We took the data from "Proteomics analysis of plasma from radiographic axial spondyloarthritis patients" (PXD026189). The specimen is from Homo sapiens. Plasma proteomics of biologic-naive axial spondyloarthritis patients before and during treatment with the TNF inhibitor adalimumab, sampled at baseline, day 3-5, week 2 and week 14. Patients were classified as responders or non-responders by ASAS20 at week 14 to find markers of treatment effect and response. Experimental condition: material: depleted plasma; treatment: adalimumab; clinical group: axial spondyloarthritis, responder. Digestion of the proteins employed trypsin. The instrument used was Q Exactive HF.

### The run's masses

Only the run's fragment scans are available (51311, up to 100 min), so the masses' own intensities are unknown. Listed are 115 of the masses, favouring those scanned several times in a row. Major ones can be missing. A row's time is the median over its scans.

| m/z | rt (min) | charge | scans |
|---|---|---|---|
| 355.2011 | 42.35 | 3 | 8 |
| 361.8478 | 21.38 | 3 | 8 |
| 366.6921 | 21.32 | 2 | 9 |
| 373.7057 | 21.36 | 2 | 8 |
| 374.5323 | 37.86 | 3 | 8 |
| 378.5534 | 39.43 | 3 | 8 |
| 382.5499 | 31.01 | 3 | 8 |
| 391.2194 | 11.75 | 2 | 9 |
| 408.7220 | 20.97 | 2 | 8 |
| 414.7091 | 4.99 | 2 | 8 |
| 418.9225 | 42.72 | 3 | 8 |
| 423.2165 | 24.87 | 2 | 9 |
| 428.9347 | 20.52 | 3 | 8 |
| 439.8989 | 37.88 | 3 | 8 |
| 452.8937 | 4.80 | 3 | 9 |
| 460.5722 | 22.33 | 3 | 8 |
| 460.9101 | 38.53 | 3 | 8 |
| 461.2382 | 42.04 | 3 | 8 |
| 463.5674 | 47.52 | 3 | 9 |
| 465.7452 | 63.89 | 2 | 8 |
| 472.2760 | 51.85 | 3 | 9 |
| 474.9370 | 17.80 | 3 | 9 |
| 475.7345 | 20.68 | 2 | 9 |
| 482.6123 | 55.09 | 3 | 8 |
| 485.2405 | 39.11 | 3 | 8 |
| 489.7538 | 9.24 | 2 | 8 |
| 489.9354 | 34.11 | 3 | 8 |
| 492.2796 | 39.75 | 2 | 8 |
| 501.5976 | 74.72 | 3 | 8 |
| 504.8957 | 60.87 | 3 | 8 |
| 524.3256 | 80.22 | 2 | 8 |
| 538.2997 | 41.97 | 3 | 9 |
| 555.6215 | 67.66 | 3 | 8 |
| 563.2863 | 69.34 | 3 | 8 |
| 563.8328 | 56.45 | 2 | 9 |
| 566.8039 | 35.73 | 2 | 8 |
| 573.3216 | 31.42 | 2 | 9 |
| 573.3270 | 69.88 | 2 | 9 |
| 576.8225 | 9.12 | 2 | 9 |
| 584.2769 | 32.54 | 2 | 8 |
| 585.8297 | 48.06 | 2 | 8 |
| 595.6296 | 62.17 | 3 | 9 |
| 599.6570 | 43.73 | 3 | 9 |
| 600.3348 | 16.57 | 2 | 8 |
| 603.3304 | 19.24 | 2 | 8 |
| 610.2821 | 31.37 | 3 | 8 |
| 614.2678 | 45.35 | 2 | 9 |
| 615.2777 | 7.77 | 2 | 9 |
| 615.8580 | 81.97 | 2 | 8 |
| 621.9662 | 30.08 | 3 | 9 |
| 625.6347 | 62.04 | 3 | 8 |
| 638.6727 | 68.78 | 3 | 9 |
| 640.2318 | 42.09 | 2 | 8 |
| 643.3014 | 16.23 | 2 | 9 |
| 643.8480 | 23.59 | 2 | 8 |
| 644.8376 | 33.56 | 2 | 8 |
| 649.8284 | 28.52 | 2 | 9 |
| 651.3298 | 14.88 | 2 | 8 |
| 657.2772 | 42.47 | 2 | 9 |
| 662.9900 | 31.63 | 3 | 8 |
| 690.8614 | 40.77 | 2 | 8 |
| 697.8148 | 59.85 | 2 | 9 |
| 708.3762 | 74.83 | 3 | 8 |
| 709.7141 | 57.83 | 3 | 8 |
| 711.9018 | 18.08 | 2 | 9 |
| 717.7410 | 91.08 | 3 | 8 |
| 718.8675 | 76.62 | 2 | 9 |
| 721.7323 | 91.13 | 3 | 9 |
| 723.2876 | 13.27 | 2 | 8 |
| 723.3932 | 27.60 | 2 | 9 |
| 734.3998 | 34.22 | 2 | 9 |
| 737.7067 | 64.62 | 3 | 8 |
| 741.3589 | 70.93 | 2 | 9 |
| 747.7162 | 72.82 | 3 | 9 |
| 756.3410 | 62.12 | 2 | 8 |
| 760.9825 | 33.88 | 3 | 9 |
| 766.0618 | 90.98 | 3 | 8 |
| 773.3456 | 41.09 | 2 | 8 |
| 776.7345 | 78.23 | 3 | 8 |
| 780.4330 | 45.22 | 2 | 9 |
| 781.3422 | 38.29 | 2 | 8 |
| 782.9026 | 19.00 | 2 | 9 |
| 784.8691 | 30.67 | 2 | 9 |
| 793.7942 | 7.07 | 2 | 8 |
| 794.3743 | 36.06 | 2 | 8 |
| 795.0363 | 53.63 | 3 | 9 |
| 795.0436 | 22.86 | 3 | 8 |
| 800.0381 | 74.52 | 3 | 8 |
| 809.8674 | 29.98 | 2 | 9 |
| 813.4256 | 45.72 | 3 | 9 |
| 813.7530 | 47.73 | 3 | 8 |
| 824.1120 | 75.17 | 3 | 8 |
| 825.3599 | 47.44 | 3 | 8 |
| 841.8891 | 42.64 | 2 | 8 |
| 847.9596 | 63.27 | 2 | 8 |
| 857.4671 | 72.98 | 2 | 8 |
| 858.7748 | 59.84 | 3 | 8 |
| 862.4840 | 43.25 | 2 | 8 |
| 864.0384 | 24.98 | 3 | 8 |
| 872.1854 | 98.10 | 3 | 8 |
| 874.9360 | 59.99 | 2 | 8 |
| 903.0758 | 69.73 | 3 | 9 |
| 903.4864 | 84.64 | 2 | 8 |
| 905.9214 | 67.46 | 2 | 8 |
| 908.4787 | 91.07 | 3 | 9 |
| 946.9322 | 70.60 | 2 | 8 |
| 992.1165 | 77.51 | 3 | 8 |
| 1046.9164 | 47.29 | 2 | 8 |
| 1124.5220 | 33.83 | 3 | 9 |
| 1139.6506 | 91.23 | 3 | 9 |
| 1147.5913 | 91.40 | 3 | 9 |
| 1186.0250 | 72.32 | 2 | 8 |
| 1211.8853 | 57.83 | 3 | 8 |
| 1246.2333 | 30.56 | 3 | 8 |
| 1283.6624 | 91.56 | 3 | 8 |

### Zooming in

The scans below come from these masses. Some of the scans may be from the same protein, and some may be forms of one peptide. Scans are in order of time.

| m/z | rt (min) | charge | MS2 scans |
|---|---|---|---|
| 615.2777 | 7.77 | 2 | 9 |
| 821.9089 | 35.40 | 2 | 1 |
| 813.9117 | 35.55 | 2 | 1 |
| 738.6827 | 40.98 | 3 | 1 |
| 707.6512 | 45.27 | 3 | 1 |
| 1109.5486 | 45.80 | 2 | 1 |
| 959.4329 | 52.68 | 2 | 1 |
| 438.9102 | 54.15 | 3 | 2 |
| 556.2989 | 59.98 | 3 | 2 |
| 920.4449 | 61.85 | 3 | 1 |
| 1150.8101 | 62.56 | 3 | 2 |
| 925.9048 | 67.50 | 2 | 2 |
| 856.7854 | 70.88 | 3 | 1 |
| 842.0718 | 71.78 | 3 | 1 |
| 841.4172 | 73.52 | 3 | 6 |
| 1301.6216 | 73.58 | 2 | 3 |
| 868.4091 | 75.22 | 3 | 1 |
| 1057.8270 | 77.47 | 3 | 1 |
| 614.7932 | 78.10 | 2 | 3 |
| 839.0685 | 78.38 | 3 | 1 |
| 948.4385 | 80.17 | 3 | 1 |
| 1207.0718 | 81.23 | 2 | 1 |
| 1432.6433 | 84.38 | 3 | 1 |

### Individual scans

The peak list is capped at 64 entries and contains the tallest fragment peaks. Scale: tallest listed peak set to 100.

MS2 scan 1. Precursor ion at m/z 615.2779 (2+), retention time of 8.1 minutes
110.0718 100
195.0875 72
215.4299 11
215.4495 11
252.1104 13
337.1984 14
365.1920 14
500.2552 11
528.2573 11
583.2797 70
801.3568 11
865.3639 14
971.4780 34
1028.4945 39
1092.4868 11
What it could be:
- HGGLYHENM(ox)R - very high, 99%
Source protein: Complement factor H (CFH, P08603)
Annotation: 110.0718 [immonium H], 195.0875 [b2], 583.2797 [parent-64(2+)], 1028.4945 [y9-64], 365.1920 [b4], 865.3639 [y6], 337.1984 [a4], 252.1104 [b3], 1092.4868 [y9], 528.2573 [b5]

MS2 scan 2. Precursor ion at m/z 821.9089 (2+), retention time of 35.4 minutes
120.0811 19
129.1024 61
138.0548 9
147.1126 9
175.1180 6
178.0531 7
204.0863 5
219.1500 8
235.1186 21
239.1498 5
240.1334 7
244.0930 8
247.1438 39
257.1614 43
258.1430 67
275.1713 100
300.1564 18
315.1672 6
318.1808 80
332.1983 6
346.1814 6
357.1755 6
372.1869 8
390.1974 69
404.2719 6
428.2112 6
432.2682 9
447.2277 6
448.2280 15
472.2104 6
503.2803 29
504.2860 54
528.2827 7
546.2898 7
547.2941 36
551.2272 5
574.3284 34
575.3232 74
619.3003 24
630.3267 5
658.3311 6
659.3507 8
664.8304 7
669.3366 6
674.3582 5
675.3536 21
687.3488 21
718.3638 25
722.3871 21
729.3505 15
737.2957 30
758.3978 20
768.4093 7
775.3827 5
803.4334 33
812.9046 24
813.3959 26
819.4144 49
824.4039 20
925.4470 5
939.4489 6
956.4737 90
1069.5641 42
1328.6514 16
What it could be:
- GKEGW(ox)IHTVC(cam)INGR - high, 85%
Source protein: Complement factor H (CFH, P08603)
Annotation: 956.4737 [y8], 819.4144 [y7], 1069.5641 [y9], 813.3959 [parent-17(2+)], 718.3638 [y6], 619.3003 [y5], 812.9046 [parent-18(2+)], 687.3488 [b6], 824.4039 [b7], 1328.6514 [y11], 729.3505 [y12(2+)], 659.3507 [a6], 372.1869 [b4], 664.8304 [y11(2+)], 669.3366 [b6-18], 175.1180 [y1], 939.4489 [y8-17], 346.1814 [y3], 315.1672 [b3], 925.4470 [b8]

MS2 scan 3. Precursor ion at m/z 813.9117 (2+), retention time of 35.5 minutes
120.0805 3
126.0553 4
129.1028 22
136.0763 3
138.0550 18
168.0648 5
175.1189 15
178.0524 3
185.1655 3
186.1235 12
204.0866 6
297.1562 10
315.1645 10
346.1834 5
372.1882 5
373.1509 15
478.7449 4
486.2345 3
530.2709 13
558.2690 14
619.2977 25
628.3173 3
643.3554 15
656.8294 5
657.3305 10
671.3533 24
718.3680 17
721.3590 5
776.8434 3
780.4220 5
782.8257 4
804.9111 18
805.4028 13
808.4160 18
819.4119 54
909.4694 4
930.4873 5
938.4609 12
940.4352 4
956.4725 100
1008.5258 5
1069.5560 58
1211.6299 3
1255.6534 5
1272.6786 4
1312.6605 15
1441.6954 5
Against scan 2, this peptide measures about 15.99 Da lighter. Shared peaks include that scan's b4, y1, y3, y5, y6, y7, y8 and y9. Moved by the same mass, divided by the ion's charge: scan 2's b6 to 671.3533, b7 to 808.4160, b8 to 909.4694, y11 to 1312.6605, y11(2+) to 656.8294.
What it could be:
- GKEGWIHTVC(cam)INGR - very high, 99%
Source protein: Complement factor H (CFH, P08603)
Annotation: 956.4725 [y8], 1069.5560 [y9], 819.4119 [y7], 619.2977 [y5], 671.3533 [b6], 808.4160 [b7], 804.9111 [parent-18(2+)], 718.3680 [y6], 373.1509 [EGW internal], 175.1189 [y1], 1312.6605 [y11], 643.3554 [a6], 558.2690 [b5], 530.2709 [a5], 805.4028 [parent-17(2+)], 938.4609 [y8-18], 186.1235 [b2], 297.1562 [b3-18], 315.1645 [b3], 656.8294 [y11(2+)], 1008.5258 [b9], 721.3590 [y12(2+)], 346.1834 [y3], 372.1882 [b4], 1255.6534 [y10], 1441.6954 [y12], 478.7449 [y8(2+)], 909.4694 [b8], 628.3173 [y10(2+)], 486.2345 [EGWI internal]

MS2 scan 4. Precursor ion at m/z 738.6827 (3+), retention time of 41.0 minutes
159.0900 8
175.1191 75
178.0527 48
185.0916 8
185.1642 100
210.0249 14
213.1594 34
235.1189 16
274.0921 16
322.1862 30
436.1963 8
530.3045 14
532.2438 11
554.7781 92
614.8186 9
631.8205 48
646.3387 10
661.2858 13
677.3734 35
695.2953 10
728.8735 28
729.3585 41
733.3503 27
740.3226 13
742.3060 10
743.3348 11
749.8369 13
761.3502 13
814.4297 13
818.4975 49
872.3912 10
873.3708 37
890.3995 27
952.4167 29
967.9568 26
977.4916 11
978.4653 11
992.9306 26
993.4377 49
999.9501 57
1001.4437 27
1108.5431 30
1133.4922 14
What it could be:
- IVSSAMEPDREYHFGQAVR with a sodium ion in place of a proton (+21.982 Da); the site is not settled - low, 40%
Source protein: Complement factor H (CFH, P08603), if the peptide is right
Annotation: 185.1642 [a2], 175.1191 [y1], 993.4377 [y17-17(2+) iso1], 631.8205 [y10(2+)], 729.3585 [y12-17(2+)], 677.3734 [y6], 213.1594 [b2], 952.4167 [b9], 1001.4437 [y17(2+)], 992.9306 [y17-17(2+)], 530.3045 [y5], 740.3226 [b7], 814.4297 [y7], 977.4916 [y8]

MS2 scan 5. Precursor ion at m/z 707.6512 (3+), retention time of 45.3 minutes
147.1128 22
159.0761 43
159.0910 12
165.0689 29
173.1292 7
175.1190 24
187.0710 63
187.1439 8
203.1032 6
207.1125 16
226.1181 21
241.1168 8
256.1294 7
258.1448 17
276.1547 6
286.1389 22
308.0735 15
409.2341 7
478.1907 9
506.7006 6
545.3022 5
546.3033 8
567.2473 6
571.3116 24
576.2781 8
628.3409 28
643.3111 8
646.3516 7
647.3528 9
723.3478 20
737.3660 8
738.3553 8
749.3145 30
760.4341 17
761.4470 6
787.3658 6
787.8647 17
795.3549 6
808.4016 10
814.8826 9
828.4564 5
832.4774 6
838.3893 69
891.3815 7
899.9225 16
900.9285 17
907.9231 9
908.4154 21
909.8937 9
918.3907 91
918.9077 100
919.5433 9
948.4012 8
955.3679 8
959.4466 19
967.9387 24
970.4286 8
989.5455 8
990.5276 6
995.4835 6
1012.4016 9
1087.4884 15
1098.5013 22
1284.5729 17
What it could be:
- DAVC(cam)TESGWRPLPSC(cam)EEK - very high, 99%
Source protein: Complement factor H (CFH, P08603)
Annotation: 838.3893 [y14(2+)], 187.0710 [b2], 159.0761 [a2], 749.3145 [y6], 967.9387 [y16(2+)], 147.1128 [y1], 286.1389 [b3], 723.3478 [y12(2+)], 959.4466 [y8], 258.1448 [a3], 787.8647 [y13(2+)], 159.0910 [immonium W], 909.8937 [y15-17(2+)], 276.1547 [y2], 203.1032 [y3(2+)]

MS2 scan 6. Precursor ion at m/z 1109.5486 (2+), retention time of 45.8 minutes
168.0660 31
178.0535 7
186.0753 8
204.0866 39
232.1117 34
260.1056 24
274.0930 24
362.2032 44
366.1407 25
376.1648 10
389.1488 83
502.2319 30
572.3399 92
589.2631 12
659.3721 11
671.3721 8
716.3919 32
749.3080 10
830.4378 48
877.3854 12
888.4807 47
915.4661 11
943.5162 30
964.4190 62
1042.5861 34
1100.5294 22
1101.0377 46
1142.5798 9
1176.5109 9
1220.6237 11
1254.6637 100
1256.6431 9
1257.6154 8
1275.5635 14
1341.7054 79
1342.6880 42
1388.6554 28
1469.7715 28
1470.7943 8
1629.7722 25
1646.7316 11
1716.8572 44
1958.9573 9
What it could be:
- C(cam)VEISC(cam)KSPDVINGSPISQK - very high, 99%
Source protein: Complement factor H (CFH, P08603)
Annotation: 1254.6637 [y12], 572.3399 [y5], 389.1488 [b3], 1341.7054 [y13], 964.4190 [b8], 830.4378 [y8], 1101.0377 [parent-17(2+)], 1716.8572 [y16], 362.2032 [y3], 1042.5861 [y10], 232.1117 [a2], 716.3919 [y7], 943.5162 [y9], 502.2319 [b4], 1469.7715 [y14], 1388.6554 [b12], 260.1056 [b2], 1100.5294 [parent-18(2+)], 1275.5635 [b11], 589.2631 [b5], 877.3854 [b7], 915.4661 [y17(2+)], 1646.7316 [b15], 659.3721 [y6], 376.1648 [SC(cam)K internal], 1176.5109 [b10], 1958.9573 [y18]

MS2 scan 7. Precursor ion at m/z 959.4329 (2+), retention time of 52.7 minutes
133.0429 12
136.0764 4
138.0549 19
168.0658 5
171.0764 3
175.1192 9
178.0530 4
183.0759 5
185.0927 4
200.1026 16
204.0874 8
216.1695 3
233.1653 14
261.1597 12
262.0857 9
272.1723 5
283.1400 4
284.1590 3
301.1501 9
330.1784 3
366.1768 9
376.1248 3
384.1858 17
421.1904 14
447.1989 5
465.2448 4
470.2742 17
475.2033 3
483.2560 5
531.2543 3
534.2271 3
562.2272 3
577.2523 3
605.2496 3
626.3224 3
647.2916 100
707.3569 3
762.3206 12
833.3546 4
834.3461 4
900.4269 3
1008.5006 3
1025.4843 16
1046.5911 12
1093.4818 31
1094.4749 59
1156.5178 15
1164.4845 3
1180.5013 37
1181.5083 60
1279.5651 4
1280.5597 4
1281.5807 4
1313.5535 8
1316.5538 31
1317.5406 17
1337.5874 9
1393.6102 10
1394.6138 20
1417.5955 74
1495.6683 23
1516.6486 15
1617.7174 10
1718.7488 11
What it could be:
- AQTTVTC(cam)MENGWS(-h2o)PTPR - low, 50%
- AQTTVTC(cam)ME(-h2o)NGWSPTPR - low, 40%
Same sequence; the site is what is uncertain.
Source protein: Complement factor H (CFH, P08603)
Annotation under the best match: 1417.5955 [y12], 1316.5538 [y11], 384.1858 [b4-18], 470.2742 [y4], 1025.4843 [y9], 200.1026 [b2], 1516.6486 [y13], 1156.5178 [y10], 133.0429 [immonium C(cam)], 1718.7488 [y15], 1617.7174 [y14], 301.1501 [b3], 175.1192 [y1], 272.1723 [y2], 183.0759 [b2-17], 483.2560 [b5-18], 283.1400 [b3-18], 707.3569 [y6-18]

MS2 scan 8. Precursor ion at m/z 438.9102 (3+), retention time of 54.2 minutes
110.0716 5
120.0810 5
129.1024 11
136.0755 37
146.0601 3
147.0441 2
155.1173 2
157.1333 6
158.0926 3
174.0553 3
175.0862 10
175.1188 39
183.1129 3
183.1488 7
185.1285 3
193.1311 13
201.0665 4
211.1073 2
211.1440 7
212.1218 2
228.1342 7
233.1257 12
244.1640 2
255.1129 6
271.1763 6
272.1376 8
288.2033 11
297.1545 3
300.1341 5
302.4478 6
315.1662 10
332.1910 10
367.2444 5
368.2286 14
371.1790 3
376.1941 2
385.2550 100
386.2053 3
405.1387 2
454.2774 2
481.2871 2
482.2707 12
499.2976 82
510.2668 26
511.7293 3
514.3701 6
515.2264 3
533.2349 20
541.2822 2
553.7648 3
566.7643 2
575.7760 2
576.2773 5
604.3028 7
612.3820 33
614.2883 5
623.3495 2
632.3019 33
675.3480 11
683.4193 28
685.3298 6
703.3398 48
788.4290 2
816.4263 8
What it could be:
- KGEW(diox)VALNPLR - high, 90%
Source protein: Complement factor H (CFH, P08603)
Annotation: 385.2550 [y3], 499.2976 [y4], 703.3398 [b6], 175.1188 [y1], 612.3820 [y5], 632.3019 [b5], 683.4193 [y6], 533.2349 [b4], 368.2286 [y3-17], 193.1311 [y3(2+)], 482.2707 [y4-17], 288.2033 [y2], 675.3480 [a6], 315.1662 [b3], 816.4263 [b7], 228.1342 [LN internal], 183.1488 [PL-28 internal], 211.1440 [PL internal], 157.1333 [AL-28 internal], 271.1763 [y2-17], 685.3298 [b6-18], 614.2883 [b5-18], 367.2444 [y3-18], 185.1285 [AL internal], 515.2264 [b4-18], 297.1545 [b3-18], 158.0926 [y1-17], 405.1387 [GEW(diox) internal], 788.4290 [a7], 481.2871 [y4-18]

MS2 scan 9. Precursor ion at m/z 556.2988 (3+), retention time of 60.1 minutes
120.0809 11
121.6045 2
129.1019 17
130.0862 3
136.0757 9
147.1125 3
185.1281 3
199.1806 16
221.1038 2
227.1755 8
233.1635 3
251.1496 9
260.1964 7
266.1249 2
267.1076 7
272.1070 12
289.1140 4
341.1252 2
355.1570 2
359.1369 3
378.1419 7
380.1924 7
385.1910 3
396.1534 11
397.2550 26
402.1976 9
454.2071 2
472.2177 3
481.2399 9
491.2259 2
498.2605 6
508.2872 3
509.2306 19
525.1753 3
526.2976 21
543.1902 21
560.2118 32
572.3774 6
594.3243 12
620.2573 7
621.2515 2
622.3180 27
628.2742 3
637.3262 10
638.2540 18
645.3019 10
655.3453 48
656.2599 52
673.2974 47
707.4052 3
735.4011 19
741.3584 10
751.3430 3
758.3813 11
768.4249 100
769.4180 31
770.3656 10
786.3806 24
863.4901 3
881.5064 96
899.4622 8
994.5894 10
What it could be:
- C(pyrocam)KSSNLIILEEHLK - moderate, 75%
Source protein: Complement factor H (CFH, P08603), if the peptide is right
Annotation: 768.4249 [y6], 881.5064 [y7], 655.3453 [y5], 673.2974 [b6], 560.2118 [b5], 397.2550 [y3], 786.3806 [b7], 526.2976 [y4], 543.1902 [b5-17], 509.2306 [LEEH internal], 129.1019 [y1-18], 199.1806 [LI-28 internal], 272.1070 [b2], 396.1534 [EEH internal], 758.3813 [a7], 994.5894 [y8], 645.3019 [a6], 637.3262 [y5-18], 402.1976 [SSNL internal], 251.1496 [HL internal], 899.4622 [b8], 227.1755 [LI internal], 378.1419 [EEH-18 internal], 260.1964 [y2], 267.1076 [EH internal], 380.1924 [EHL internal], 498.2605 [b9-17(2+)], 289.1140 [SSN internal], 147.1125 [y1], 863.4901 [y7-18], 508.2872 [y4-18], 130.0862 [y1-17], 359.1369 [b3], 341.1252 [b3-18]

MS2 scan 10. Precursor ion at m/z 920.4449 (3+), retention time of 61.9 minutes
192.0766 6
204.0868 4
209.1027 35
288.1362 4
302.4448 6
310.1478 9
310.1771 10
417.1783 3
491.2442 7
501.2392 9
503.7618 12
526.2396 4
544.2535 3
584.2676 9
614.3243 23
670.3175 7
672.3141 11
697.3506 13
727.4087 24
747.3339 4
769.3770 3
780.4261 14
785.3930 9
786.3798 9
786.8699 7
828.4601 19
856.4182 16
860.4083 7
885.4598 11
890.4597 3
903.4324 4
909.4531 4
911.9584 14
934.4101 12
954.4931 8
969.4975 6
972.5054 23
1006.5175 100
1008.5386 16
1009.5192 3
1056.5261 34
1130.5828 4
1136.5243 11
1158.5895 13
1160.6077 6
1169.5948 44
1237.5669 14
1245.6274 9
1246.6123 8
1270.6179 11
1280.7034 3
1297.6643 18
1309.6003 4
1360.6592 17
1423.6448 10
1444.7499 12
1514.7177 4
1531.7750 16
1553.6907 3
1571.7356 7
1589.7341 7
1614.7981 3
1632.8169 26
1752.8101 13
What it could be:
- RNTEILTGSWSDQTYPEGTQAIYK via the M+1 peak - high, 90%
Source protein: Complement factor H (CFH, P08603)
Annotation: 1006.5175 [y9], 1169.5948 [y10], 727.4087 [b6], 614.3243 [b5], 972.5054 [b9], 828.4601 [b7], 1360.6592 [b12], 780.4261 [y7], 1158.5895 [b10], 1752.8101 [b15], 503.7618 [y9(2+)], 672.3141 [b12-17(2+)], 1270.6179 [y11], 310.1771 [y2], 501.2392 [b4], 584.2676 [PEGTQA internal], 1245.6274 [b11], 786.3798 [b14-18(2+)], 954.4931 [b9-18], 786.8699 [b14-17(2+)], 1589.7341 [b14], 1571.7356 [b14-18], 909.4531 [y8]

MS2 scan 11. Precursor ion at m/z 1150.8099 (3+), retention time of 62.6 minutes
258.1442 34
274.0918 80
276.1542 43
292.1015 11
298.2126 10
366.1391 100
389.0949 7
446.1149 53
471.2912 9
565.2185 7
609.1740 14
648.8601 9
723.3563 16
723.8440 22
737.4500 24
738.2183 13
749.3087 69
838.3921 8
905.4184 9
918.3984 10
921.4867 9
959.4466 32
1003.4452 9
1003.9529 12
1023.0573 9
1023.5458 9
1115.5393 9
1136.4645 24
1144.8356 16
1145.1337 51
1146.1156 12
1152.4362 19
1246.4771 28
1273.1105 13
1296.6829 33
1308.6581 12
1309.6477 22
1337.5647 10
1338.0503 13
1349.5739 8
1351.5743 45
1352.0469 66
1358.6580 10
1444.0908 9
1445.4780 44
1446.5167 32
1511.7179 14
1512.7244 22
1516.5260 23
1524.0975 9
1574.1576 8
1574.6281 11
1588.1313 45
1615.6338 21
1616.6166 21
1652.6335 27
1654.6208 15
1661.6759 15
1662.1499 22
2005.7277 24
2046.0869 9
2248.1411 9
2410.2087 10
Relative to scan 5, the neutral mass is about 1329.48 Da heavier. The peaks in common include scan 5's y2, y6, y8, y12(2+) and y14(2+). Shifted by that mass: that scan's b2 to 1516.5260 (b13 here), b3 to 1615.6338 (b14 here).
What it could be:
- C(cam)N(-nh3)MGYEYSERGDAVC(cam)TESGWRPLPSC(cam)EEK - moderate, 70%
Source protein: Complement factor H (CFH, P08603), if the peptide is right
Annotation: 749.3087 [y6], 446.1149 [b4], 1145.1337 [parent-17(3+)], 1351.5743 [b23(2+)], 1588.1313 [b27(2+)], 276.1542 [y2], 258.1442 [y2-18], 959.4466 [y8], 1246.4771 [b21(2+)], 1652.6335 [b28(2+)], 2005.7277 [b17], 1516.5260 [b13], 1615.6338 [b14], 723.3563 [y12(2+)], 609.1740 [b5], 738.2183 [b6], 1003.9529 [y17(2+) iso1], 1358.6580 [y11], 918.3984 [y15(2+)], 1115.5393 [y9], 1003.4452 [y17(2+)], 838.3921 [y14(2+)], 389.0949 [b3], 565.2185 [y4]

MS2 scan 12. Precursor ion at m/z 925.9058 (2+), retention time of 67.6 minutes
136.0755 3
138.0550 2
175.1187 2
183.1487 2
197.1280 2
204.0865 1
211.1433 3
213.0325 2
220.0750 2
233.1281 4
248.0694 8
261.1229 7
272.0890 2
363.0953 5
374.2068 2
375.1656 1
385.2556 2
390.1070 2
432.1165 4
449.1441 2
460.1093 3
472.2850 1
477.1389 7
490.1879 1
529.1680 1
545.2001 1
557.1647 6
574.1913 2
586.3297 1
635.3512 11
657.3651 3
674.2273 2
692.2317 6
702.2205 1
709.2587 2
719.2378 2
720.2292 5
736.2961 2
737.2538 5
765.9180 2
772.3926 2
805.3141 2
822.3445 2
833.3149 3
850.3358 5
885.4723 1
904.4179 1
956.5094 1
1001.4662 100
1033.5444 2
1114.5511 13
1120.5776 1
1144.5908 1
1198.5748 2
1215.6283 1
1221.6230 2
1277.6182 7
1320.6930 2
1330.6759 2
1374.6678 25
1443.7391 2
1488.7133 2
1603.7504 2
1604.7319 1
What it could be:
- SC(cam)DNPYIPN(-nh3)GDYSPLR - moderate, 70%
Source protein: Complement factor H (CFH, P08603), if the peptide is right
Annotation: 1001.4662 [y9], 1374.6678 [y12], 1114.5511 [y10], 635.3512 [y5], 248.0694 [b2], 1277.6182 [y11], 477.1389 [b4], 261.1229 [PY internal], 557.1647 [b5-17], 720.2292 [b6-17], 850.3358 [b7], 363.0953 [b3], 737.2538 [b6], 233.1281 [PY-28 internal], 833.3149 [b7-17], 136.0755 [immonium Y], 460.1093 [b4-17], 211.1433 [IP internal], 374.2068 [PYI internal], 183.1487 [IP-28 internal], 390.1070 [C(cam)DN internal], 574.1913 [b5], 1488.7133 [y13], 822.3445 [a7], 1603.7504 [y14], 719.2378 [b6-18], 449.1441 [a4], 175.1187 [y1], 385.2556 [y3], 220.0750 [a2], 709.2587 [a6], 904.4179 [y8], 375.1656 [NPY internal], 472.2850 [y4]

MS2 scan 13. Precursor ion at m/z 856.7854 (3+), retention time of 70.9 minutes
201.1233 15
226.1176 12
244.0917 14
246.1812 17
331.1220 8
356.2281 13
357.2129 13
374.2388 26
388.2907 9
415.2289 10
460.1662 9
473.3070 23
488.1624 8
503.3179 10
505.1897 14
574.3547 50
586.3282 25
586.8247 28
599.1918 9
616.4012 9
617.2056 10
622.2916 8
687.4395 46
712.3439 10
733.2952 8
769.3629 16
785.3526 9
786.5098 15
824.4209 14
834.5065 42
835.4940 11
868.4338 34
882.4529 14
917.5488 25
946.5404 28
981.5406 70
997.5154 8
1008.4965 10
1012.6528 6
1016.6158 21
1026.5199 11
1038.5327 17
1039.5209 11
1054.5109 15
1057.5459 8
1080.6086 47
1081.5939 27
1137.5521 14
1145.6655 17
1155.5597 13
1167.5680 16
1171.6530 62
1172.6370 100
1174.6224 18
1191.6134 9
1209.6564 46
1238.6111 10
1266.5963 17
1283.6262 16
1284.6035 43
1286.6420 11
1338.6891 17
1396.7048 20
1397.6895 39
What it could be:
- SITC(cam)IHGVWTQ(deam)LPQC(cam)VAIDKLK - low, 50%
- SITC(cam)IHGVWTQLPQC(cam)VAIDKLK via the M+1 peak - low, 45%
- SITC(cam)IHGVWTQLPQ(deam)C(cam)VAIDKLK - very low, 5%
Source protein: Complement factor H (CFH, P08603)
Annotation under the best match: 1171.6530 [y10], 687.4395 [y6], 1284.6035 [b11], 1397.6895 [b12], 868.4338 [b8], 586.8247 [y10(2+) iso1], 946.5404 [y8], 586.3282 [y10(2+)], 1266.5963 [b11-18], 769.3629 [b7], 786.5098 [y7], 1054.5109 [b9], 201.1233 [b2], 1137.5521 [b10-18], 1155.5597 [b10], 357.2129 [IDK internal], 1026.5199 [a9], 503.3179 [y4], 712.3439 [b6], 388.2907 [y3], 616.4012 [y5]

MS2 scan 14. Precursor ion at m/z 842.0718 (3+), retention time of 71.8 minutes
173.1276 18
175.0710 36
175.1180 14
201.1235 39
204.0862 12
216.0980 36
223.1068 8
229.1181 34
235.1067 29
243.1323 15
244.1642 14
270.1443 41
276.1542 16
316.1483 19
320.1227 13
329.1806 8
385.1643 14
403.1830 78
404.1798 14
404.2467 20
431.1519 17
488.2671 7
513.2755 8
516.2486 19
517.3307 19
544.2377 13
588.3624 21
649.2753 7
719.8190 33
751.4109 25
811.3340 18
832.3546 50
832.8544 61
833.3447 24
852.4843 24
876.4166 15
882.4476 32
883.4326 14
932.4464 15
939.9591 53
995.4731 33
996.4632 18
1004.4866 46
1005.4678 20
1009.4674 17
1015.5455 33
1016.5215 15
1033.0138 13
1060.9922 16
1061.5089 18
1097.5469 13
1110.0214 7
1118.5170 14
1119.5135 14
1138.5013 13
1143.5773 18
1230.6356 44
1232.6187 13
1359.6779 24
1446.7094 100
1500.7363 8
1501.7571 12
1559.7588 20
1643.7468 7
What it could be:
- SSIDIEN(deam)GFISESQYTYALKEK via the M+1 peak - high, 90%
Source protein: Complement factor H (CFH, P08603)
Annotation: 1446.7094 [y12], 403.1830 [b4], 939.9591 [y16(2+)], 1004.4866 [y17(2+)], 1230.6356 [y10], 270.1443 [b3-18], 201.1235 [SI internal], 175.0710 [b2], 216.0980 [SQ internal], 229.1181 [ID internal], 1015.5455 [y8], 995.4731 [y17-18(2+)], 882.4476 [y15(2+)], 235.1067 [YA internal], 1359.6779 [y11], 852.4843 [y7], 588.3624 [y5], 404.2467 [y3], 517.3307 [y4], 316.1483 [SID internal], 173.1276 [SI-28 internal], 276.1542 [y2], 243.1323 [IE internal], 385.1643 [b4-18], 1118.5170 [y19(2+)], 320.1227 [N(deam)GF internal], 1110.0214 [y19-17(2+)]

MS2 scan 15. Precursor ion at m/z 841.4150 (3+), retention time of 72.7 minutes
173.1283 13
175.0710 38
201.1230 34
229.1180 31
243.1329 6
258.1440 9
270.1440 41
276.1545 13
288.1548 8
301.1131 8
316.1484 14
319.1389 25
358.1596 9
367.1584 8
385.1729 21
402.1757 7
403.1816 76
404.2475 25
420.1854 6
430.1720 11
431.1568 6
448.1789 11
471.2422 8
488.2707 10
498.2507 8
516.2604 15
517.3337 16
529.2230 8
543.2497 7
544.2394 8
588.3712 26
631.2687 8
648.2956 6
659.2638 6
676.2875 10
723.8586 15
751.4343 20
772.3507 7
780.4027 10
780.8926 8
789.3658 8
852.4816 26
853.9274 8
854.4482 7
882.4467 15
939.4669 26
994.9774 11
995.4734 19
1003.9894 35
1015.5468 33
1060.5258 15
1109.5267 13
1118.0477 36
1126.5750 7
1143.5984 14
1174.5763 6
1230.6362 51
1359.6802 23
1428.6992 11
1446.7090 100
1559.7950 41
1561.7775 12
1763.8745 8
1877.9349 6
What it could be:
- SSIDIENGFISESQYTYALKEK - very high, 99%
Source protein: Complement factor H (CFH, P08603)
Annotation: 1446.7090 [y12], 403.1816 [b4], 1230.6362 [y10], 270.1440 [b3-18], 1559.7950 [y13], 175.0710 [b2], 1118.0477 [y19(2+)], 1003.9894 [y17(2+)], 201.1230 [SI internal], 1015.5468 [y8], 229.1180 [ID internal], 588.3712 [y5], 852.4816 [y7], 939.4669 [y16(2+)], 319.1389 [NGF internal], 404.2475 [y3], 1359.6802 [y11], 385.1729 [b4-18], 751.4343 [y6], 995.4734 [y17-17(2+)], 517.3337 [y4], 516.2604 [b5], 723.8586 [y12(2+)], 882.4467 [y15(2+)], 1060.5258 [y18(2+)], 1143.5984 [y9], 316.1484 [SID internal], 1109.5267 [y19-17(2+)], 276.1545 [y2], 173.1283 [SI-28 internal], 994.9774 [y17-18(2+)], 448.1789 [ENGF internal], 1428.6992 [y12-18], 488.2707 [a5], 780.4027 [y13(2+)], 258.1440 [y2-18], 358.1596 [DIE internal], 1763.8745 [y15], 288.1548 [b3], 301.1131 [ENG internal], 471.2422 [IDIE internal], 853.9274 [y14(2+)], 498.2507 [b5-18], 1126.5750 [y9-17], 243.1329 [IE internal], 1174.5763 [y20(2+)], 1877.9349 [y16]

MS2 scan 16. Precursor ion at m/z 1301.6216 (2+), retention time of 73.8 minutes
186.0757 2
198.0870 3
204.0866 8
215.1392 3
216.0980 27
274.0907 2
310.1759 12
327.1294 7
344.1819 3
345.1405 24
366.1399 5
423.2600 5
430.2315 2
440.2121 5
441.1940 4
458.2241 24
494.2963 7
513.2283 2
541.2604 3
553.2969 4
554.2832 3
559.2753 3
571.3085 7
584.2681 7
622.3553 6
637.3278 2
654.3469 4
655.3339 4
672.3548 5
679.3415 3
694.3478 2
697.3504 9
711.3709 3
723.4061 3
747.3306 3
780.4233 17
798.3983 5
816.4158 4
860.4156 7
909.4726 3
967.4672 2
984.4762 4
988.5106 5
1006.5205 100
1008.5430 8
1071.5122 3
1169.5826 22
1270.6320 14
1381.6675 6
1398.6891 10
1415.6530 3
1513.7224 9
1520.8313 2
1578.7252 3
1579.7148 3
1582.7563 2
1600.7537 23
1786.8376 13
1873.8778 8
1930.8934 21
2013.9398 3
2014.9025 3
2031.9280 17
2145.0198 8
What it could be:
- NTEILTGSWSDQTYPEGTQAIYK - very high, 99%
Source protein: Complement factor H (CFH, P08603)
Annotation: 1006.5205 [y9], 216.0980 [b2], 345.1405 [b3], 458.2241 [b4], 1600.7537 [y14], 1169.5826 [y10], 1930.8934 [y17], 2031.9280 [y18], 780.4233 [y7], 1270.6320 [y11], 1786.8376 [y15], 310.1759 [y2], 1398.6891 [y12], 1513.7224 [y13], 2145.0198 [y19], 1873.8778 [y16], 584.2681 [PEGTQA internal], 571.3085 [b5], 327.1294 [b3-18], 494.2963 [y4], 1381.6675 [y12-17], 622.3553 [y5], 798.3983 [b8-18], 423.2600 [y3], 672.3548 [b6], 988.5106 [y9-18], 440.2121 [b4-18], 984.4762 [b9-18], 553.2969 [b5-18], 654.3469 [b6-18], 816.4158 [b8], 655.3339 [b6-17], 441.1940 [b4-17], 723.4061 [y6], 198.0870 [b2-18], 2014.9025 [y18-17], 344.1819 [TEI internal], 711.3709 [b7-18], 1071.5122 [b10-18], 909.4726 [y8], 1415.6530 [b13-18], 554.2832 [b5-17], 215.1392 [LT internal], 430.2315 [a4], 513.2283 [PEGTQ internal]

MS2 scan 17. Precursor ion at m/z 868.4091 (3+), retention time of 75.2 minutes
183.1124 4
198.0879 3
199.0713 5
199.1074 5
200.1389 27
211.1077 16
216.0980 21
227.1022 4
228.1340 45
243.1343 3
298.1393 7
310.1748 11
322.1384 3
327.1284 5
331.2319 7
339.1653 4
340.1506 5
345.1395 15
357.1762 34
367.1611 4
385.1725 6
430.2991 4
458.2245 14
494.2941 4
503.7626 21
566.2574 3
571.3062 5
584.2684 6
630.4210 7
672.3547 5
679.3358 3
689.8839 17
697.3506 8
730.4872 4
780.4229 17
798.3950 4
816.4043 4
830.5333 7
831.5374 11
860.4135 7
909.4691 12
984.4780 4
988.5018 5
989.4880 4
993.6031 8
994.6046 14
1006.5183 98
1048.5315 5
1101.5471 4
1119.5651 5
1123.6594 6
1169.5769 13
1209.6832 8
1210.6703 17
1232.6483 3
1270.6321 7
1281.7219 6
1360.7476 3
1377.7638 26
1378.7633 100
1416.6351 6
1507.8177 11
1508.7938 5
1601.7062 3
Compared with scan 16, this peptide measures about 0.98 Da heavier. The peaks in common include that scan's b8, y2, y4, y7, y8, y9, y10 and y11. Shifted by that mass: scan 16's y14 to 1601.7062.
What it could be:
- NTEILTGSWSDQ(deam)TYPEGTQAIYK - moderate, 80%
- NTEILTGSWSDQTYPEGTQAIYK via the M+1 peak - very low, 15%
A deamidated peptide is hard to tell from a heavier isotope of the unmodified one.
Source protein: Complement factor H (CFH, P08603)
Annotation under the best match: 1006.5183 [y9], 216.0980 [b2], 503.7626 [y9(2+)], 780.4229 [y7], 345.1395 [b3], 458.2245 [b4], 1169.5769 [y10], 909.4691 [y8], 310.1748 [y2], 1270.6321 [y11], 584.2684 [PEGTQA internal], 385.1725 [PEGT internal], 1416.6351 [b13-18], 571.3062 [b5], 672.3547 [b6], 988.5018 [y9-18], 199.0713 [b2-17], 327.1284 [b3-18], 816.4043 [b8], 989.4880 [y9-17], 984.4780 [b9-18], 494.2941 [y4], 798.3950 [b8-18], 1601.7062 [y14], 198.0879 [b2-18]

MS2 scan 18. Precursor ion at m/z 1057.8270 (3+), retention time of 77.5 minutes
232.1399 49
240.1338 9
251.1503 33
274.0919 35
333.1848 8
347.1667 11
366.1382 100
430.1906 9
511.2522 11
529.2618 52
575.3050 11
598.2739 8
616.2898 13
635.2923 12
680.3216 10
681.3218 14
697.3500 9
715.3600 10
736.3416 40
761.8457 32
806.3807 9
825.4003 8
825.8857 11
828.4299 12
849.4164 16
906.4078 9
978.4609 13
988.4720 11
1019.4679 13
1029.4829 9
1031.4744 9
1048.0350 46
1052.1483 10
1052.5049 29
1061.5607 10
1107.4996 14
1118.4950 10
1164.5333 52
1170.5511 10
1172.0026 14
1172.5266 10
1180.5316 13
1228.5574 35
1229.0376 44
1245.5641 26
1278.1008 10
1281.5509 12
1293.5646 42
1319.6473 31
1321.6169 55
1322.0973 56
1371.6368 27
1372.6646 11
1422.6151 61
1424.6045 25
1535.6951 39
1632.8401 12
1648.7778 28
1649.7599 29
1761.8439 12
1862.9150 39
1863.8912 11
What it could be:
- DGEKVSVLC(cam)QENYLIQ(deam)EGEEITC(cam)KDGR via the M+1 peak - high, 90%
Source protein: Complement factor H (CFH, P08603)
Annotation: 1422.6151 [y12], 1321.6169 [y22(2+)], 529.2618 [b5], 1164.5333 [y10], 232.1399 [y2], 1293.5646 [y11], 736.3416 [y6], 1535.6951 [y13], 1228.5574 [y20(2+)], 761.8457 [b13(2+)], 1648.7778 [y14], 1245.5641 [b11], 849.4164 [y7], 1107.4996 [y9], 1172.0026 [y19(2+)], 1019.4679 [y17-17(2+)], 978.4609 [y8], 616.2898 [b6], 828.4299 [b8], 635.2923 [y5], 511.2522 [b5-18], 988.4720 [b9], 347.1667 [y3], 715.3600 [b7], 1278.1008 [y21(2+)], 680.3216 [b12(2+)], 430.1906 [b4], 697.3500 [b7-18], 598.2739 [b6-18]

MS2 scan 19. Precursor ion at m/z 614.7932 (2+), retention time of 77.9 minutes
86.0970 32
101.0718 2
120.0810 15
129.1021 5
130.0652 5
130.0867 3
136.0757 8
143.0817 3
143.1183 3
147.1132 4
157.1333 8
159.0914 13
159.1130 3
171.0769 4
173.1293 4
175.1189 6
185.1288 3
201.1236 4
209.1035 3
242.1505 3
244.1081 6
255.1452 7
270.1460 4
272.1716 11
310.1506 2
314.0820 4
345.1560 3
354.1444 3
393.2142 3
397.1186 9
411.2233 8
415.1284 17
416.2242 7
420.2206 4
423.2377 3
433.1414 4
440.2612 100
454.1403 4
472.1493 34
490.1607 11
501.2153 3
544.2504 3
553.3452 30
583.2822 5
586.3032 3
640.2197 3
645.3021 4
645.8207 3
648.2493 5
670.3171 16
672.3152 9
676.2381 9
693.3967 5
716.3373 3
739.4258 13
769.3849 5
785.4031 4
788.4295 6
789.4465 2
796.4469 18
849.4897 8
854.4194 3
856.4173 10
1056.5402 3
What it could be:
- C(pyrocam)TSTGWIPAPR - moderate, 70%
Source protein: Complement factor H (CFH, P08603), if the peptide is right
Annotation: 440.2612 [y4], 472.1493 [b5-18], 86.0970 [immonium L/I], 553.3452 [y5], 796.4469 [y7], 415.1284 [b4-18], 159.0914 [immonium W], 739.4258 [y6], 490.1607 [b5], 272.1716 [y2], 676.2381 [b6], 255.1452 [y2-17], 175.1189 [y1], 244.1081 [GW internal], 648.2493 [a6], 314.0820 [b3-18], 433.1414 [b4], 345.1560 [TGW internal], 423.2377 [y4-17]

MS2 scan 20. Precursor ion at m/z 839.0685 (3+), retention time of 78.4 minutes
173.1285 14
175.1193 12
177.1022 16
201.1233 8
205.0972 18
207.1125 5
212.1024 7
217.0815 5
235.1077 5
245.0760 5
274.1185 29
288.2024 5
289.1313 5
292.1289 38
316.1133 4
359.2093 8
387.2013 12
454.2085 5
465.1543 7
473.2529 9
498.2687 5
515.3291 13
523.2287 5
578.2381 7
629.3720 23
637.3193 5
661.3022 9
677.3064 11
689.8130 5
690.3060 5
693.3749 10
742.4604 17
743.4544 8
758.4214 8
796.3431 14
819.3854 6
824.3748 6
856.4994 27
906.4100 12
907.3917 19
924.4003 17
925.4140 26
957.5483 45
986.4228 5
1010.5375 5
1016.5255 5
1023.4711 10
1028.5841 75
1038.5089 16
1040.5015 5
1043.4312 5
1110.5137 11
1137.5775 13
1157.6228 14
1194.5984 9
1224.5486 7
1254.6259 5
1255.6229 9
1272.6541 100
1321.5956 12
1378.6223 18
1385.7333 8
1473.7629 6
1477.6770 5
What it could be:
- FSC(cam)KPGFTIVGPNSVQC(cam)YHFGL - very high, 99%
Source protein: Complement factor H (CFH, P08603)
Annotation: 925.4140 [b8], 1378.6223 [y12], 924.4003 [y7], 1038.5089 [b9], 796.3431 [y6], 1137.5775 [b10], 1321.5956 [y11], 1110.5137 [y9], 677.3064 [b6], 1023.4711 [y8], 473.2529 [y4], 1194.5984 [b11], 661.3022 [y11(2+)], 1224.5486 [y10], 824.3748 [b7], 523.2287 [b4], 235.1077 [b2], 207.1125 [a2], 454.2085 [b8-18(2+)], 689.8130 [y12(2+)], 1477.6770 [y13], 637.3193 [b12-18(2+)]

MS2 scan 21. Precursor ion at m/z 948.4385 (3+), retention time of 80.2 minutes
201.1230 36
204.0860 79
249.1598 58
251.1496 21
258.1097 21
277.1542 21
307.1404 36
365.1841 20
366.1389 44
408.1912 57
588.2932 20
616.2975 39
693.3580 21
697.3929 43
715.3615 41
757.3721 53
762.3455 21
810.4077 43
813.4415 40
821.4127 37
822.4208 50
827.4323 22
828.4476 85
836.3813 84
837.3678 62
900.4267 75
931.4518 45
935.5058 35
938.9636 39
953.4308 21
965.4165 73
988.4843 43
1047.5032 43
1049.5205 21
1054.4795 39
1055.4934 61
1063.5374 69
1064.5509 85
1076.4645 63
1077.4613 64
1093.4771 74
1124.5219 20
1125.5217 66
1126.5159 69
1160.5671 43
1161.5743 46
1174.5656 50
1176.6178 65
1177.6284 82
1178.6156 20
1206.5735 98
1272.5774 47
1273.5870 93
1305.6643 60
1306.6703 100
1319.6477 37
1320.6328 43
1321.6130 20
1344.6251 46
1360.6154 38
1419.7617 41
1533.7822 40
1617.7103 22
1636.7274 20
What it could be:
- DGEKVSVLC(cam)QEN(deam)YLIQEGEEITC(cam)K via the M+1 peak - high, 90%
Source protein: Complement factor H (CFH, P08603)
Annotation: 1206.5735 [y10], 828.4476 [b8], 836.3813 [y7], 1093.4771 [y9], 965.4165 [y8], 1077.4613 [y9-17 iso1], 1076.4645 [y9-17], 1055.4934 [y17-18(2+)], 408.1912 [y3], 988.4843 [b9], 715.3615 [b7], 616.2975 [b6], 1360.6154 [b12], 1319.6477 [y11], 307.1404 [y2], 762.3455 [b13(2+)], 1636.7274 [b14]

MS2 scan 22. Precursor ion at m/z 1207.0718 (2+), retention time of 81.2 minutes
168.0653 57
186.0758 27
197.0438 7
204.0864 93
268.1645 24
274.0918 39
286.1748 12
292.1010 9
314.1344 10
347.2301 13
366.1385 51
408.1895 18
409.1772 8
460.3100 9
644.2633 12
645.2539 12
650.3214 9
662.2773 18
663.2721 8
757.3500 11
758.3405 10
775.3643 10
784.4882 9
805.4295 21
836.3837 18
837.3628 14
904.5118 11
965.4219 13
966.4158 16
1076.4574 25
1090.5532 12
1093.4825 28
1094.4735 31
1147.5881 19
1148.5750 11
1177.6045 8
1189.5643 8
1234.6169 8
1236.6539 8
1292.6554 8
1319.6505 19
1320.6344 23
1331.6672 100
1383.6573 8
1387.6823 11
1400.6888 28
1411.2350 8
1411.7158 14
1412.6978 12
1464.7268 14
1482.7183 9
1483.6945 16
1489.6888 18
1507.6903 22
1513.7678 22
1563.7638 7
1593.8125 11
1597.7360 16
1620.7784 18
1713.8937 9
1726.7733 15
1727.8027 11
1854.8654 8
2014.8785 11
What it could be:
- VSVLC(cam)QENYLIQ(deam)EGEEITC(cam)K - moderate, 80%
- VSVLC(cam)QEN(deam)YLIQEGEEITC(cam)K - very low, 15%
Same sequence; the site is what is uncertain.
Source protein: Complement factor H (CFH, P08603)
Annotation under the best match: 1094.4735 [y9], 1093.4825 [b9], 1076.4574 [b9-17], 268.1645 [b3-18], 1320.6344 [y11], 1319.6505 [b11], 836.3837 [y7], 408.1895 [y3], 1483.6945 [y12], 1597.7360 [y13], 1726.7733 [y14], 965.4219 [y8], 286.1748 [b3], 2014.8785 [y16], 650.3214 [y5], 1854.8654 [y15], 1189.5643 [b10-17]

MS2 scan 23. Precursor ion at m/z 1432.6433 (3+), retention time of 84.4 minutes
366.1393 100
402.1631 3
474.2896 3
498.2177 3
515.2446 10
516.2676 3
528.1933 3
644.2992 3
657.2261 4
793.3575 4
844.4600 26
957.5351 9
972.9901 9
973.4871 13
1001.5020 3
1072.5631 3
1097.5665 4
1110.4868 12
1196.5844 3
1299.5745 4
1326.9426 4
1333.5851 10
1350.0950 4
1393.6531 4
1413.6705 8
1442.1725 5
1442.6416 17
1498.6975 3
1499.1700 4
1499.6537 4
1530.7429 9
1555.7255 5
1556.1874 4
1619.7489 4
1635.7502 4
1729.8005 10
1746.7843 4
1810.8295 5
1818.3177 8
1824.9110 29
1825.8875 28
What it could be:
- AVYTC(cam)NEGYQLLGEIN(deam)YREC(cam)DTDGWTNDIPIC(cam)EVVK - low, 60%
- AVYTC(cam)NEGYQLLGEINYREC(cam)DTDGWTN(deam)DIPIC(cam)EVVK - very low, 15%
Same sequence; the site is what is uncertain.
Source protein: Complement factor H (CFH, P08603), if the peptide is right
Annotation under the best match: 844.4600 [y7], 1442.6416 [y24(2+)], 1729.8005 [y29(2+)], 957.5351 [y8], 1530.7429 [y13], 1555.7255 [y26(2+)], 1619.7489 [y27(2+)], 1499.1700 [y25(2+)], 1299.5745 [b11], 1072.5631 [y9], 474.2896 [y4]

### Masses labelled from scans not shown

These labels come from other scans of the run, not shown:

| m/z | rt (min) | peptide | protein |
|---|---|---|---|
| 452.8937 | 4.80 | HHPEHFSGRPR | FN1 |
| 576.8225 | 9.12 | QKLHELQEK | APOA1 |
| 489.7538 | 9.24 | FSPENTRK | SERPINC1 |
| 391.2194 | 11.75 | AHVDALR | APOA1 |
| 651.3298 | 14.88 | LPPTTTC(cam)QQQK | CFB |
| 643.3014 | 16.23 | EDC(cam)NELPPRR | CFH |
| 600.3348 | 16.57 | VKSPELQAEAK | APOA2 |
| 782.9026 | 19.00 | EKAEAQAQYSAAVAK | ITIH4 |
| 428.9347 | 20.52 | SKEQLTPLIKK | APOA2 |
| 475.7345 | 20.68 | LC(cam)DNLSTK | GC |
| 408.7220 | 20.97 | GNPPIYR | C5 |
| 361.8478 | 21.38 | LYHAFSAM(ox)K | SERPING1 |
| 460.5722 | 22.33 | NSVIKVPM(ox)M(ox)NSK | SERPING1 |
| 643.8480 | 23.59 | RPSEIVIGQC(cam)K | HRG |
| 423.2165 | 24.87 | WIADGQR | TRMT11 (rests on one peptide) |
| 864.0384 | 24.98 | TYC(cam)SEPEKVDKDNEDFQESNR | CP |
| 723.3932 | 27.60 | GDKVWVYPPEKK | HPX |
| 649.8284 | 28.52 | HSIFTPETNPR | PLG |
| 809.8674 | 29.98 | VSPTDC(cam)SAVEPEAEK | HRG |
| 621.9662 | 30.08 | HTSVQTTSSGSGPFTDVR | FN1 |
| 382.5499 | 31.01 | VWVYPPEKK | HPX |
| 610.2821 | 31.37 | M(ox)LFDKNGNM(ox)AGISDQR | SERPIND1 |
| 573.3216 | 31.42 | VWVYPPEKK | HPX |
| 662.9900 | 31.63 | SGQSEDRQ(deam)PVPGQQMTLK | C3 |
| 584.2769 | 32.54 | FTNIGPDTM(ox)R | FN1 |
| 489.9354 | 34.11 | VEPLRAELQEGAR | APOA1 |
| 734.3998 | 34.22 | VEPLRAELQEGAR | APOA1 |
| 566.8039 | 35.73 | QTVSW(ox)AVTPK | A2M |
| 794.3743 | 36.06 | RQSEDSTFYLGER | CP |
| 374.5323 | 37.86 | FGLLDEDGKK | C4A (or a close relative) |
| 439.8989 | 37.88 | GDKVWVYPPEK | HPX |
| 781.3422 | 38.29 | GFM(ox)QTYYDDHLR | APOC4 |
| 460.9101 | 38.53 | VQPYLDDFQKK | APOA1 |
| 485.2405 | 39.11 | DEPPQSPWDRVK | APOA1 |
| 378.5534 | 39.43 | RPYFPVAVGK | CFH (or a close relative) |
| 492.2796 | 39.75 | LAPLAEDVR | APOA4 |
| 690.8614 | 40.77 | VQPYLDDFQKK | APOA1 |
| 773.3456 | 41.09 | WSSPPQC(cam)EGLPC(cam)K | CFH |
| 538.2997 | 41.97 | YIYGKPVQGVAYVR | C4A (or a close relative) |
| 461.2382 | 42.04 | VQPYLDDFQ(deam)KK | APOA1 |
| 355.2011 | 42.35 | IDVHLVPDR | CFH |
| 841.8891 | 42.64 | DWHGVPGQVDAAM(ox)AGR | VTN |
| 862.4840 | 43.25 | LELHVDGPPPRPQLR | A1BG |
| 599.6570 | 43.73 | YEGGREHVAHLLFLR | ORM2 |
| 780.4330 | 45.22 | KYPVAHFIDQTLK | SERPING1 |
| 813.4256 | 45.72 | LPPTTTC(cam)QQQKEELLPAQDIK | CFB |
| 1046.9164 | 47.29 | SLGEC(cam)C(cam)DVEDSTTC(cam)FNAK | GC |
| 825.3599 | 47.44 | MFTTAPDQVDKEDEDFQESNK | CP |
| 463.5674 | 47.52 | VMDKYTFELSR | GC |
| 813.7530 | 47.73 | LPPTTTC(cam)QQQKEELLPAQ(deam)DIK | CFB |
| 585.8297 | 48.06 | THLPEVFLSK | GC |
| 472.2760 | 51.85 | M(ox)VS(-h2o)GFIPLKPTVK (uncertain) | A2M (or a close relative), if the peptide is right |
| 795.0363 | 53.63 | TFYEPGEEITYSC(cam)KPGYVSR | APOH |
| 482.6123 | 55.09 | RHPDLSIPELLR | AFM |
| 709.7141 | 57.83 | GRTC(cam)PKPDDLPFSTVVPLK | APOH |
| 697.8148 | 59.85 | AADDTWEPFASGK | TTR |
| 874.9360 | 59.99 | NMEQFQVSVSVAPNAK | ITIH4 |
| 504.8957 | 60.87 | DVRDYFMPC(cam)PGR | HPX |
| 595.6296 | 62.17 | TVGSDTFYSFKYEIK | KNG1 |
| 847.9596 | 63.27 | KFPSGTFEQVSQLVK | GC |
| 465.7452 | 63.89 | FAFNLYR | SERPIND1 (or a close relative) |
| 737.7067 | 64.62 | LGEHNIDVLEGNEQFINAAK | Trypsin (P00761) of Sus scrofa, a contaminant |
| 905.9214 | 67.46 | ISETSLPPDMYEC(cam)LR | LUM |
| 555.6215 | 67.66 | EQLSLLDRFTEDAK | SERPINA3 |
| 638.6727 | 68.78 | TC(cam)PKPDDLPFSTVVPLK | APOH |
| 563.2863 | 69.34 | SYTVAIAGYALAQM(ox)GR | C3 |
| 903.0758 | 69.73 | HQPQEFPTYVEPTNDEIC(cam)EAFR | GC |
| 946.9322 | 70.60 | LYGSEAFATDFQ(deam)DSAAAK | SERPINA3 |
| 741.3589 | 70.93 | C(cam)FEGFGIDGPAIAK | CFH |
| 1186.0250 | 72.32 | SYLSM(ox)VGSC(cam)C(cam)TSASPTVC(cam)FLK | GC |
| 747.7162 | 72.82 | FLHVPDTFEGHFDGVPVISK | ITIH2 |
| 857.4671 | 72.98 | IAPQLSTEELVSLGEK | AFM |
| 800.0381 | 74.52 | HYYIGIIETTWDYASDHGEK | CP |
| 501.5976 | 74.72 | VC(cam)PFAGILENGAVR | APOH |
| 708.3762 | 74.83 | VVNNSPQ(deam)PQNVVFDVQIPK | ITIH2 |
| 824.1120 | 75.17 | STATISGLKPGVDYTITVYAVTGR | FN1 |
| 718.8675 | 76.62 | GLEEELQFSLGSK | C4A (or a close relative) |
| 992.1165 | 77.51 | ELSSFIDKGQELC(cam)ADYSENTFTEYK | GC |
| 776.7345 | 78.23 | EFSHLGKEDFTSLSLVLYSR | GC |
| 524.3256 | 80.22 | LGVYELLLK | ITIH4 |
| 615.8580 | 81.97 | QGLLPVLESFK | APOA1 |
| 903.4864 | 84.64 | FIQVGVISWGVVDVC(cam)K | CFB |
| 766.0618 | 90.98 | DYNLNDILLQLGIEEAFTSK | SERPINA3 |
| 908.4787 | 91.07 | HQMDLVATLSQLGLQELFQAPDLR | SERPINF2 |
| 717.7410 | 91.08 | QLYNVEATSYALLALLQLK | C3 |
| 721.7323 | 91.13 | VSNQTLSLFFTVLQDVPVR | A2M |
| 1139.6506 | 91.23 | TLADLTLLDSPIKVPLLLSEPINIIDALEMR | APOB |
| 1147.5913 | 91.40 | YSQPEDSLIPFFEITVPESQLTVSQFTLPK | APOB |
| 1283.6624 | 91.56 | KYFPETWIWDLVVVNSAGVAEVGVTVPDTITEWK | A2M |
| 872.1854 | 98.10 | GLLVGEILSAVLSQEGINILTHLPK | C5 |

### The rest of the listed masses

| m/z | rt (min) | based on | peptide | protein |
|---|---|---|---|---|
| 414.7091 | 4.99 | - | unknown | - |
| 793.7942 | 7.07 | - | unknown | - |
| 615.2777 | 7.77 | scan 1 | HGGLYHENM(ox)R | CFH |
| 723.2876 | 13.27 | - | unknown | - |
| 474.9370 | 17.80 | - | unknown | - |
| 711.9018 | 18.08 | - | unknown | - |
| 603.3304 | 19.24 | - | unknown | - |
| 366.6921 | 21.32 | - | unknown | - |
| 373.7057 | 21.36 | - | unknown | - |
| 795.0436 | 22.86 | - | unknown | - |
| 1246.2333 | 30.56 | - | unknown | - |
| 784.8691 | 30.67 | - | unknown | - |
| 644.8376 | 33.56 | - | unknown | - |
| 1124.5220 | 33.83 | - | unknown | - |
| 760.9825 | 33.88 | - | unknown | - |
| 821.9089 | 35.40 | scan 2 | GKEGW(ox)IHTVC(cam)INGR | CFH |
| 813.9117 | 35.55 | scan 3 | GKEGWIHTVC(cam)INGR | CFH |
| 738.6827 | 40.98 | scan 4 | IVSSAMEPDREYHFGQAVR with a sodium ion in place of a proton (+21.982 Da); the site is not settled (only a guess) | CFH, if the peptide is right |
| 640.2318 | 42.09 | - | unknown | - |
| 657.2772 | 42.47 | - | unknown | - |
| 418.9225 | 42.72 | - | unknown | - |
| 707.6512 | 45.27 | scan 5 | DAVC(cam)TESGWRPLPSC(cam)EEK | CFH |
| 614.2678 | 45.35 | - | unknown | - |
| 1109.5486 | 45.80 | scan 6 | C(cam)VEISC(cam)KSPDVINGSPISQK | CFH |
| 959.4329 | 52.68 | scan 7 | AQTTVTC(cam)MENGWS(-h2o)PTPR (site uncertain) | CFH |
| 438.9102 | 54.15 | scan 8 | KGEW(diox)VALNPLR | CFH |
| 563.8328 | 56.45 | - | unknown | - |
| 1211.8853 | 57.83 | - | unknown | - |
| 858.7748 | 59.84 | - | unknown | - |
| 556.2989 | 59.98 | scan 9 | C(pyrocam)KSSNLIILEEHLK (uncertain) | CFH, if the peptide is right |
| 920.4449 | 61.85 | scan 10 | RNTEILTGSWSDQTYPEGTQAIYK via the M+1 peak | CFH |
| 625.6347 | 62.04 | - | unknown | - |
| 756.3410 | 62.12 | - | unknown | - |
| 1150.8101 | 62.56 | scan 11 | C(cam)N(-nh3)MGYEYSERGDAVC(cam)TESGWRPLPSC(cam)EEK (uncertain) | CFH, if the peptide is right |
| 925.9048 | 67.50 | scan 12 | SC(cam)DNPYIPN(-nh3)GDYSPLR (uncertain) | CFH, if the peptide is right |
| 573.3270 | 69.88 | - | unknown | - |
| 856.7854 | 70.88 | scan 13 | SITC(cam)IHGVWTQ(deam)LPQC(cam)VAIDKLK (modification uncertain) | CFH |
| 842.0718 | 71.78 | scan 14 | SSIDIEN(deam)GFISESQYTYALKEK via the M+1 peak | CFH |
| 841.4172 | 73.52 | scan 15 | SSIDIENGFISESQYTYALKEK | CFH |
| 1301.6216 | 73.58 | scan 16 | NTEILTGSWSDQTYPEGTQAIYK | CFH |
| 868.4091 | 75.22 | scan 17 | NTEILTGSWSDQ(deam)TYPEGTQAIYK (uncertain) | CFH |
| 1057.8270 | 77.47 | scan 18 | DGEKVSVLC(cam)QENYLIQ(deam)EGEEITC(cam)KDGR via the M+1 peak | CFH |
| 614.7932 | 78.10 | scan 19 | C(pyrocam)TSTGWIPAPR (uncertain) | CFH, if the peptide is right |
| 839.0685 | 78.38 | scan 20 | FSC(cam)KPGFTIVGPNSVQC(cam)YHFGL | CFH |
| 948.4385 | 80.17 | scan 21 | DGEKVSVLC(cam)QEN(deam)YLIQEGEEITC(cam)K via the M+1 peak | CFH |
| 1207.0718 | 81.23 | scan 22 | VSVLC(cam)QENYLIQ(deam)EGEEITC(cam)K (site uncertain) | CFH |
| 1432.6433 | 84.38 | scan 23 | AVYTC(cam)NEGYQLLGEIN(deam)YREC(cam)DTDGWTNDIPIC(cam)EVVK (uncertain) | CFH, if the peptide is right |

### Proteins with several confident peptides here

- Scans 1, 2, 3, 5, 6, 7, 8, 10, 13, 14, 15, 16, 17, 18, 20, 21 and 22: 14 peptides of Complement factor H (CFH, P08603). These scans cover residues 28-51, 68-78, 205-224, 248-265, 332-341, 425-441, 451-472, 595-616, 730-751, 783-796 and 831-857 of its 1231 residues. Scans 4, 9, 11, 12, 19 and 23 may belong here too.